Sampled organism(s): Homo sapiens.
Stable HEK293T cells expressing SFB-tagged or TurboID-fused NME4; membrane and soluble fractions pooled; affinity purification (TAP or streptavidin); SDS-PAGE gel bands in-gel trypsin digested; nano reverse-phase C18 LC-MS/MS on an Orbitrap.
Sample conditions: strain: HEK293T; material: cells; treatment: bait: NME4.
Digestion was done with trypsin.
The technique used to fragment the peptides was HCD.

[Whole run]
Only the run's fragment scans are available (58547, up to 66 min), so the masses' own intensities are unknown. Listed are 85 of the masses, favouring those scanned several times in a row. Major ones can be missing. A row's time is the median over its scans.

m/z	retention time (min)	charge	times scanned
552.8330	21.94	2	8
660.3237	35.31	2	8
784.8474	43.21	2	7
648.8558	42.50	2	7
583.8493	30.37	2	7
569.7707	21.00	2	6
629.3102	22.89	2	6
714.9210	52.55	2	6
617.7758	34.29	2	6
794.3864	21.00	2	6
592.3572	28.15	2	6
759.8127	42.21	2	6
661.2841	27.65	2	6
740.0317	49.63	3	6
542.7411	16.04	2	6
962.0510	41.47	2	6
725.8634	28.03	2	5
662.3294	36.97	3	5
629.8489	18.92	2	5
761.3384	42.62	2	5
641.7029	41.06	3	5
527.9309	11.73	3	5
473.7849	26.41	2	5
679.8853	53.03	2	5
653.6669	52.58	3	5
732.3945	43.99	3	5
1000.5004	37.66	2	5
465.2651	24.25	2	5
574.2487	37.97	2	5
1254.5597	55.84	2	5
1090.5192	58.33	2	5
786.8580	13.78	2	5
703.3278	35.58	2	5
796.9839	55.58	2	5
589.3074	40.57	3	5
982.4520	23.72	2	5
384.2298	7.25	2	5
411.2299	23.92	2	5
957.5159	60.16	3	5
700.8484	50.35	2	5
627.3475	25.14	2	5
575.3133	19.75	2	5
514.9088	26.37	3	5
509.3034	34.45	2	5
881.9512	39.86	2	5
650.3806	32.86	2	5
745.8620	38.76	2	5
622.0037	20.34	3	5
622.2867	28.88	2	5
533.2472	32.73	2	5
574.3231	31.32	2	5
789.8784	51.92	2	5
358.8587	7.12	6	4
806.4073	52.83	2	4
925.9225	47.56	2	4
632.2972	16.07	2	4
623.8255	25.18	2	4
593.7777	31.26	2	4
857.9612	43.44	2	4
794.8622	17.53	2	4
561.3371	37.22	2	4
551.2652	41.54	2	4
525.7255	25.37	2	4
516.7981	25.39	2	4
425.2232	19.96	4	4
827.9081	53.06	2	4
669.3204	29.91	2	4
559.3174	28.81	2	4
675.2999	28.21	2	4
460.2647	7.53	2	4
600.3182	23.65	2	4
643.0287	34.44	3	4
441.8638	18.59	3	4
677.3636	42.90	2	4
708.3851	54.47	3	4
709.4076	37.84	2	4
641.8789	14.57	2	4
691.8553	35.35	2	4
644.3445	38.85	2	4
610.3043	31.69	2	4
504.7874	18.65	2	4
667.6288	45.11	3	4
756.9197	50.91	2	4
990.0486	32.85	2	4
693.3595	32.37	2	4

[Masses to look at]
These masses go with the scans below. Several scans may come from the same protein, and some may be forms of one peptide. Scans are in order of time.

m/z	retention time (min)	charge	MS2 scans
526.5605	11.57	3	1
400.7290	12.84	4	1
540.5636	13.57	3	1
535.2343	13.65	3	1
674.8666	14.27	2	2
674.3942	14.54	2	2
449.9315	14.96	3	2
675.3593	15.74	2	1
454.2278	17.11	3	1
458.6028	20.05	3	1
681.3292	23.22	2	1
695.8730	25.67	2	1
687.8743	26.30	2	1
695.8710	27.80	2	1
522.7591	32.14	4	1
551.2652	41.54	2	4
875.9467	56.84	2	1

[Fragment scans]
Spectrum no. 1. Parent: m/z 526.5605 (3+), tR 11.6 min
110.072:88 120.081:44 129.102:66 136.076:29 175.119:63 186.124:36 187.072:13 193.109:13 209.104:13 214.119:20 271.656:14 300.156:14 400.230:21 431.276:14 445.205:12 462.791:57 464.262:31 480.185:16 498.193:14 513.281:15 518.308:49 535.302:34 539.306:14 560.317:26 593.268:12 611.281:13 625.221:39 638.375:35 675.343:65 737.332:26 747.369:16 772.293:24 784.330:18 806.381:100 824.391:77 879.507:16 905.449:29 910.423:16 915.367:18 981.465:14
Rank 1: DEHQDFMDEQKR
Confidence: confident, 99%
Fragment annotation: 110.072 immonium H | 120.081 immonium F | 175.119 y1 | 271.656 y4-18^2 | 431.276 y3 | 445.205 y10^3 | 560.317 y4 | 625.221 b5 | 675.343 y5 | 772.293 b6 | 806.381 y6

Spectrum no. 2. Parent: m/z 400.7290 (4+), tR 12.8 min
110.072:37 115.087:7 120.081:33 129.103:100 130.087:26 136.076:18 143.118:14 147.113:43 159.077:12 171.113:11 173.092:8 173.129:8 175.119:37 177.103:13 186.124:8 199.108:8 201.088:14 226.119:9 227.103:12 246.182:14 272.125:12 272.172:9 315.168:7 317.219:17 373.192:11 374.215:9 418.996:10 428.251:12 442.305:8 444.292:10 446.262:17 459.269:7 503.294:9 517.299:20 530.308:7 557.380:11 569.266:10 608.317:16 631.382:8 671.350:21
Rank 1: KSIIKEPESAAEAVK
Confidence: probable, 90%
Fragment annotation: 129.103 y1-18 | 130.087 y1-17 | 147.113 y1 | 199.108 b2-17 | 246.182 y2 | 272.125 int(AAE) | 317.219 y3 | 428.251 y4-18 | 442.305 b4 | 446.262 y4 | 517.299 y5

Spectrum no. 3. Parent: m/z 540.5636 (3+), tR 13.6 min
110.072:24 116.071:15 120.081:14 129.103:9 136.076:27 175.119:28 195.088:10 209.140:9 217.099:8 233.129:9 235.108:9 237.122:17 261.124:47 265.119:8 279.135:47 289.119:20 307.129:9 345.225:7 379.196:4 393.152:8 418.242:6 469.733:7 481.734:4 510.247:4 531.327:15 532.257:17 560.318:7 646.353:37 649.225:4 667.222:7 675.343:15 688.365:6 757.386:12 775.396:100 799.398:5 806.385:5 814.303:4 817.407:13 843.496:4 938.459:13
Rank 1: (ac)-DEHQDFMDEQKR
Confidence: unlikely, 25%
Fragment annotation: 110.072 immonium H | 120.081 immonium F | 175.119 y1 | 560.318 y4 | 649.225 b5-18 | 675.343 y5 | 806.385 y6 | 814.303 b6

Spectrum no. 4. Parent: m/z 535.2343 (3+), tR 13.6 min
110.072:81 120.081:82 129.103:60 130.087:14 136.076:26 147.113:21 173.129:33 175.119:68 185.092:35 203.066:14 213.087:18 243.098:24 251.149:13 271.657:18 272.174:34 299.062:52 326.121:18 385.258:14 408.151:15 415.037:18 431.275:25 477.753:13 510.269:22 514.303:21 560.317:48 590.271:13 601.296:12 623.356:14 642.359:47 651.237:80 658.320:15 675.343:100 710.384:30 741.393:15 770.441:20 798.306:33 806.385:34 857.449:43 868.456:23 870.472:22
Against scan 1, this peptide measures about 26.02 Da heavier. Recurring here: scan 1's y1, y3, y4, y5 and y6. Shifted by that mass: that scan's b5 to 651.237, b6 to 798.306.
Rank 1: (+26)-DEHQDFMDEQKR
Confidence: likely, 80%
Fragment annotation: 110.072 immonium H | 120.081 immonium F | 175.119 y1 | 243.098 a2 | 271.657 y4-18^2 | 326.121 b5^2 | 408.151 b3 | 431.275 y3 | 560.317 y4 | 651.237 b5 | 658.320 y5-17 | 675.343 y5 | 798.306 b6 | 806.385 y6

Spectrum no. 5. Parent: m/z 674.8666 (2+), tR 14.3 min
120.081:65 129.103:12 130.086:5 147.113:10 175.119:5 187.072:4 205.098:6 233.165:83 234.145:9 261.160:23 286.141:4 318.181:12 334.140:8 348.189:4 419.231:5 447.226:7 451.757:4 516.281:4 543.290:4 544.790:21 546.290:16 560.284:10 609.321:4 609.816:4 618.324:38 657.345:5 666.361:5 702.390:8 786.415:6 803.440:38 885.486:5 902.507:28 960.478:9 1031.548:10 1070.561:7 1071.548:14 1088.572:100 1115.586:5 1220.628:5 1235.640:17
Rank 1: LFGEVTRPTNSK
Confidence: confident, 99%
Fragment annotation: 120.081 immonium F | 129.103 y1-18 | 130.086 y1-17 | 147.113 y1 | 187.072 int(GE) | 205.098 int(FG) | 233.165 a2 | 234.145 y2 | 261.160 b2 | 286.141 int(GEV) | 318.181 b3 | 334.140 int(FGE) | 348.189 y3 | 419.231 a4 | 447.226 b4 | 451.757 y8^2 | 516.281 y9^2 | 544.790 y10^2 | 546.290 b5 | 609.321 y11-18^2 | 609.816 y11-17^2 | 618.324 y11^2 | 702.390 y6 | 786.415 b7-17 | 803.440 b7 | 885.486 y8-17 | 902.507 y8 | 1031.548 y9 | 1070.561 y10-18 | 1071.548 y10-17 | 1088.572 y10 | 1115.586 b10 | 1235.640 y11

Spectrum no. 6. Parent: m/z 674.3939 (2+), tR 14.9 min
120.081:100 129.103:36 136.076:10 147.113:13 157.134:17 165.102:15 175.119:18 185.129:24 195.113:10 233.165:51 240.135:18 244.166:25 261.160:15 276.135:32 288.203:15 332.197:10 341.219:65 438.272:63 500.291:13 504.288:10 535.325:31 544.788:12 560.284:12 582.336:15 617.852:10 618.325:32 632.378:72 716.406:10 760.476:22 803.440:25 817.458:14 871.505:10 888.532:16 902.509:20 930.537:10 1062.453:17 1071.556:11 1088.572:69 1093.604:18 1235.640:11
Rank 1: LAFQQKPPPPPK
Confidence: confident, 99%
Fragment annotation: 120.081 immonium F | 129.103 y1-18 | 147.113 y1 | 157.134 a2 | 185.129 b2 | 195.113 int(PP) | 244.166 y2 | 276.135 int(FQ) | 332.197 b3 | 341.219 y3 | 438.272 y4 | 500.291 y9-17^2 | 504.288 b9^2 | 535.325 y5 | 582.336 y10^2 | 617.852 y11^2 | 632.378 y6 | 716.406 b6 | 760.476 y7 | 871.505 y8-17 | 888.532 y8
Probably mixed in: LFGEVTRPTNSK/2 at m/z 674.87, with 261.160 b2 | 803.440 b7 | 902.509 y8 | 1088.572 y10 | 1235.640 y11

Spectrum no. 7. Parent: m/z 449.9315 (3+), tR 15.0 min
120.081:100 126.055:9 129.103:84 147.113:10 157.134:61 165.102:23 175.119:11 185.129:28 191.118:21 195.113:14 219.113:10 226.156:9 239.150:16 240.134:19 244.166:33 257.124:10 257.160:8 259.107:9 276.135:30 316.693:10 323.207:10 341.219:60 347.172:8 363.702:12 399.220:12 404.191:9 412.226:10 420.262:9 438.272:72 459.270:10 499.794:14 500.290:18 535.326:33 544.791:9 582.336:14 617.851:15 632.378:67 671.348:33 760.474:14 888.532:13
Same neutral mass as scan 6, in a different charge state and at about the same time. Shared peaks include scan 6's y3, y4, y5, y6, y7, y8, y10^2 and y11^2.
Rank 1: LAFQQKPPPPPK
Confidence: confident, 99%
Fragment annotation: 120.081 immonium F | 129.103 y1-18 | 147.113 y1 | 157.134 a2 | 185.129 b2 | 191.118 int(AF-28) | 195.113 int(PP) | 219.113 int(AF) | 226.156 y2-18 | 244.166 y2 | 257.124 int(QQ) | 257.160 int(QK) | 276.135 int(FQ) | 316.693 y6^2 | 323.207 y3-18 | 341.219 y3 | 347.172 int(AFQ) | 404.191 int(FQQ) | 420.262 y4-18 | 438.272 y4 | 500.290 y9-17^2 | 535.326 y5 | 582.336 y10^2 | 617.851 y11^2 | 632.378 y6 | 760.474 y7 | 888.532 y8

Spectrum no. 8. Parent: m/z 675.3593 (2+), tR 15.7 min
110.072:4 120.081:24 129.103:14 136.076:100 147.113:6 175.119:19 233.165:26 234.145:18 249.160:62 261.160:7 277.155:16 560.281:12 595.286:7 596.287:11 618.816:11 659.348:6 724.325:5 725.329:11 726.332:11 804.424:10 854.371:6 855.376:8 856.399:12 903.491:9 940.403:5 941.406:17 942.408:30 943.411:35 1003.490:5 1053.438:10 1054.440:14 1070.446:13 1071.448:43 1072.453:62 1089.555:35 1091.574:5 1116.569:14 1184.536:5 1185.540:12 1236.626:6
Compared with scan 5, this peptide measures about 0.99 Da heavier. The peaks in common include scan 5's b2, y1 and y2. Moved by the same mass, divided by the ion's charge: that scan's b10 to 1116.569, y8 to 903.491, y10 to 1089.555, y11 to 1236.626, y11^2 to 618.816.
Rank 1: LFGEVTRPTN(deam)SK
Confidence: likely, 80%
Fragment annotation: 120.081 immonium F | 129.103 y1-18 | 147.113 y1 | 233.165 a2 | 234.145 y2 | 261.160 b2 | 618.816 y11^2 | 804.424 y7 | 903.491 y8 | 1089.555 y10 | 1116.569 b10 | 1236.626 y11

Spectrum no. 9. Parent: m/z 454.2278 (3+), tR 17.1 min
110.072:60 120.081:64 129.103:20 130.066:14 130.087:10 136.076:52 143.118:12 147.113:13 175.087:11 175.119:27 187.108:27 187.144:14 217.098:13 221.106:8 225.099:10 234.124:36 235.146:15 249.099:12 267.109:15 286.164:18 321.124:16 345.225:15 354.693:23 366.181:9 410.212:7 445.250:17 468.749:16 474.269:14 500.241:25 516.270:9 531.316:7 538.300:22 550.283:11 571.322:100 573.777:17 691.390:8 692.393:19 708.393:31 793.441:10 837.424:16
Rank 1: NFYVEHPEVAR
Confidence: confident, 99%
Fragment annotation: 110.072 immonium H | 120.081 immonium F | 136.076 immonium Y | 175.119 y1 | 234.124 a2 | 249.099 int(EH-18) | 267.109 int(EH) | 286.164 y5^2 | 345.225 y3 | 354.693 y6^2 | 366.181 int(VEH) | 410.212 y7-18^2 | 468.749 y8^2 | 474.269 y4 | 550.283 y9^2 | 571.322 y5 | 837.424 y7

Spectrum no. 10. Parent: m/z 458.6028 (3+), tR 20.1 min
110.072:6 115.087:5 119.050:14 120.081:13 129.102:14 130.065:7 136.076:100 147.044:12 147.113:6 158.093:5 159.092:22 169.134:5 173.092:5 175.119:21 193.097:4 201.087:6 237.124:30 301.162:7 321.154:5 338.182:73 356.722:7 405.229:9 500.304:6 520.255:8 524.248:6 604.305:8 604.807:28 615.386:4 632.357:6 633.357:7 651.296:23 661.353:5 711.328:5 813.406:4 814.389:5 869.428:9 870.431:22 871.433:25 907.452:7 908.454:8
Rank 1: no confident match

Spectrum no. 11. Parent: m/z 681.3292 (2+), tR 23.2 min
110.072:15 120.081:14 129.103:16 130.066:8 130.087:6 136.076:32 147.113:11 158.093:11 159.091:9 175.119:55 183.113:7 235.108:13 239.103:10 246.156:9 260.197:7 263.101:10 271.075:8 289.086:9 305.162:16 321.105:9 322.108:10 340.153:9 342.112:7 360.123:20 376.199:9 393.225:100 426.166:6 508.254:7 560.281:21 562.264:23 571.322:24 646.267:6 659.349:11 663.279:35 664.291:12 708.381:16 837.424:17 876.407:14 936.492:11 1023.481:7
Compared with scan 9, the neutral mass is about 0.98 Da heavier. The peaks in common include scan 9's y1, y5 and y7.
Rank 1: N(deam)FYVEHPEVAR
Confidence: confident, 98%
Fragment annotation: 110.072 immonium H | 120.081 immonium F | 136.076 immonium Y | 158.093 y1-17 | 175.119 y1 | 235.108 a2 | 246.156 y2 | 263.101 b2 | 426.166 b3 | 571.322 y5 | 708.381 y6 | 837.424 y7 | 936.492 y8

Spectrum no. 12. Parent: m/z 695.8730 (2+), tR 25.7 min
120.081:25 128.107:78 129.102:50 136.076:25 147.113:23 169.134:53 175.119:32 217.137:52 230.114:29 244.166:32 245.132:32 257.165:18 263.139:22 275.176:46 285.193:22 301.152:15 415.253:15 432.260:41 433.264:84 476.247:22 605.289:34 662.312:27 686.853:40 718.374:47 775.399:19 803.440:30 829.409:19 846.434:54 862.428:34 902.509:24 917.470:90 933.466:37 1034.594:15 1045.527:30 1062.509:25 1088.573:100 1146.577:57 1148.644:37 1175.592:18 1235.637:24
Rank 1: (ac)-LFGEVTRPTNSK
Confidence: unlikely, 35%
Fragment annotation: 120.081 immonium F | 128.107 a1 | 129.102 y1-18 | 147.113 y1 | 275.176 a2 | 803.440 y7 | 902.509 y8 | 1088.573 y10 | 1235.637 y11

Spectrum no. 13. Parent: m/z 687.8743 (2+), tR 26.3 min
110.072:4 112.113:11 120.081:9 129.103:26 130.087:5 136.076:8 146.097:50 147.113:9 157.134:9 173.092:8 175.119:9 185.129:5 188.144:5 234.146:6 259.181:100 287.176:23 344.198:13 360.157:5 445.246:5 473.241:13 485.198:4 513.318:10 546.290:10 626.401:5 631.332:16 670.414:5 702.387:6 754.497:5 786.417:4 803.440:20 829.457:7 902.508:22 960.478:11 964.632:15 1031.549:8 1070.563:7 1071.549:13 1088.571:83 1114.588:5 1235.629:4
Rank 1: (+26)-LFGEVTRPTNSK
Confidence: unlikely, 25%
Fragment annotation: 112.113 a1 | 120.081 immonium F | 129.103 y1-18 | 130.087 y1-17 | 147.113 y1 | 234.146 y2 | 259.181 a2 | 287.176 b2 | 344.198 b3 | 445.246 a4 | 473.241 b4 | 546.290 y5 | 702.387 y6 | 786.417 y7-17 | 803.440 y7 | 829.457 b7 | 902.508 y8 | 1031.549 y9 | 1070.563 y10-18 | 1071.549 y10-17 | 1088.571 y10

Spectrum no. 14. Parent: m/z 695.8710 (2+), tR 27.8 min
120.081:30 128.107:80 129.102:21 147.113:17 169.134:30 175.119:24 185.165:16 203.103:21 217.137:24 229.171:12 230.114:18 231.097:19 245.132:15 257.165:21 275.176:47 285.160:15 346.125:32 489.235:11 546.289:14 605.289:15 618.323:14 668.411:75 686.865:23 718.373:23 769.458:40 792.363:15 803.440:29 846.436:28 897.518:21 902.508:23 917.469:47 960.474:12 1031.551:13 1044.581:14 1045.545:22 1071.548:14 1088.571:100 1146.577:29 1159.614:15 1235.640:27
Against scan 5, this peptide measures about 42.01 Da heavier. The peaks in common include that scan's y1, y8, y9, y10, y11 and y11^2. Shifted by that mass: scan 5's b4 to 489.235.
Rank 1: (ac)-LFGEVTRPTNSK
Confidence: probable, 85%
Fragment annotation: 120.081 immonium F | 128.107 a1 | 129.102 y1-18 | 147.113 y1 | 275.176 a2 | 285.160 b2-18 | 489.235 b4 | 546.289 y5 | 618.323 y11^2 | 686.865 p-18^2 | 803.440 y7 | 902.508 y8 | 1031.551 y9 | 1071.548 y10-17 | 1088.571 y10 | 1235.640 y11

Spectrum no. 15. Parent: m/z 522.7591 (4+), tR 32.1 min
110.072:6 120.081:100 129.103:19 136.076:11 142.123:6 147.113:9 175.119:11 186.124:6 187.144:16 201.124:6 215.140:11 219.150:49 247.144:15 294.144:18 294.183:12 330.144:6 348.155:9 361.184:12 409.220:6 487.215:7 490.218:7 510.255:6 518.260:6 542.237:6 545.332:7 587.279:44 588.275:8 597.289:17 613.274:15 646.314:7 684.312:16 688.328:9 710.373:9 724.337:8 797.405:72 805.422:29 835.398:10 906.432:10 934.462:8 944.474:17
Rank 1: HEGFAAALGDGKEPEGIFSR
Confidence: probable, 90%
Fragment annotation: 110.072 immonium H | 120.081 immonium F | 175.119 y1 | 186.124 int(GK) | 409.220 y3 | 518.260 p-18^4 | 542.237 b5 | 613.274 b6 | 646.314 y12^2 | 684.312 b7 | 805.422 y7 | 934.462 y8
Probably mixed in: VFSLSSEFK/2 at m/z 522.27, with 147.113 y1 | 247.144 b2 | 294.183 y2 | 510.255 y4 | 597.289 y5 | 710.373 y6 | 797.405 y7 | 944.474 y8

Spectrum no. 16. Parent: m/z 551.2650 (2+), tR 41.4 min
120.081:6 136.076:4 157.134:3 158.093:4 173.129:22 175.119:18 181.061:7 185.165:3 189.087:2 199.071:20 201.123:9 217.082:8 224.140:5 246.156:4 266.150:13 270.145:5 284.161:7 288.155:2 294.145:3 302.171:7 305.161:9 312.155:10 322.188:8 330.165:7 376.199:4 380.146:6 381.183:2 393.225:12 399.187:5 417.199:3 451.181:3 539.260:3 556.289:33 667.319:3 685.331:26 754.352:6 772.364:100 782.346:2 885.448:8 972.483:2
Rank 1: (ac)-SSLSEYAFR
Confidence: confident, 99%
Fragment annotation: 120.081 immonium F | 136.076 immonium Y | 158.093 y1-17 | 173.129 int(SL-28) | 175.119 y1 | 189.087 a2 | 199.071 b2-18 | 201.123 int(SL) | 217.082 b2 | 270.145 int(SLS-18) | 288.155 int(SLS) | 302.171 a3 | 305.161 y2-17 | 312.155 b3-18 | 322.188 y2 | 330.165 b3 | 376.199 y3-17 | 380.146 int(SEY) | 393.225 y3 | 399.187 b4-18 | 417.199 b4 | 451.181 int(SEYA) | 539.260 y4-17 | 556.289 y4 | 667.319 y5-18 | 685.331 y5 | 754.352 y6-18 | 772.364 y6 | 885.448 y7 | 972.483 y8

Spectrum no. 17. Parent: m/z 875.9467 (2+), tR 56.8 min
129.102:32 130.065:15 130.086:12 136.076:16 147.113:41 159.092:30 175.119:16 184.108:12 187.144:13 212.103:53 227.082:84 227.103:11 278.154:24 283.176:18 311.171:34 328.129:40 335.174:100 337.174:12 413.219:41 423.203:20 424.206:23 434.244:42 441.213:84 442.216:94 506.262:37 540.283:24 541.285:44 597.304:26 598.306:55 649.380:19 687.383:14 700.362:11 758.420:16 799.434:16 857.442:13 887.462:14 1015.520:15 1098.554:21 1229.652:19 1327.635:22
Rank 1: (+26)-NAVIPQYQALFSMDK
Confidence: possible, 40%
Fragment annotation: 129.102 y1-18 | 130.086 y1-17 | 136.076 immonium Y | 147.113 y1 | 184.108 a2 | 212.103 b2 | 283.176 a3 | 311.171 b3 | 1327.635 y11

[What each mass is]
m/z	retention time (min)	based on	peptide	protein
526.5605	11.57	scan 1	DEHQDFMDEQKR	MRPS33
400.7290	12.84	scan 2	KSIIKEPESAAEAVK	CLPX
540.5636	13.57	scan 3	(ac)-DEHQDFMDEQKR (only a guess)	MRPS33, if the peptide is right
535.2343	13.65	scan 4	(+26)-DEHQDFMDEQKR (uncertain)	MRPS33, if the peptide is right
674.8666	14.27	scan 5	LFGEVTRPTNSK	MRPS33
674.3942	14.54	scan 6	LAFQQKPPPPPK	CLPX
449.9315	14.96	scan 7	LAFQQKPPPPPK	CLPX
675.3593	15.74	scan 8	LFGEVTRPTN(deam)SK (uncertain)	MRPS33, if the peptide is right
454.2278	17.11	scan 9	NFYVEHPEVAR	DDX17
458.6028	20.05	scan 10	unknown	-
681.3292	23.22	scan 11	N(deam)FYVEHPEVAR	DDX17
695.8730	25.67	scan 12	(ac)-LFGEVTRPTNSK (only a guess)	MRPS33, if the peptide is right
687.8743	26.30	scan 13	(+26)-LFGEVTRPTNSK (only a guess)	MRPS33, if the peptide is right
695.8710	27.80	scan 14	(ac)-LFGEVTRPTNSK	MRPS33
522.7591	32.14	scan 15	HEGFAAALGDGKEPEGIFSR	MRPL20
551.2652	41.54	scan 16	(ac)-SSLSEYAFR	MRPS33
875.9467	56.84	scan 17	(+26)-NAVIPQYQALFSMDK (only a guess)	CLPX, if the peptide is right

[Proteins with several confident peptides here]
- Scans 1, 5, 14 and 16: 3 peptides of Small ribosomal subunit protein mS33 (MRPS33, Q9Y291). These scans cover residues 2-10, 18-29 and 73-84 of its 106 residues. Scans 3, 4, 8, 12 and 13 may belong here too.
- Scans 2, 6 and 7: 2 peptides of ATP-dependent clpX-like chaperone, mitochondrial (CLPX, O76031). These scans cover residues 144-170 of its 633 residues. Scan 17 may belong here too.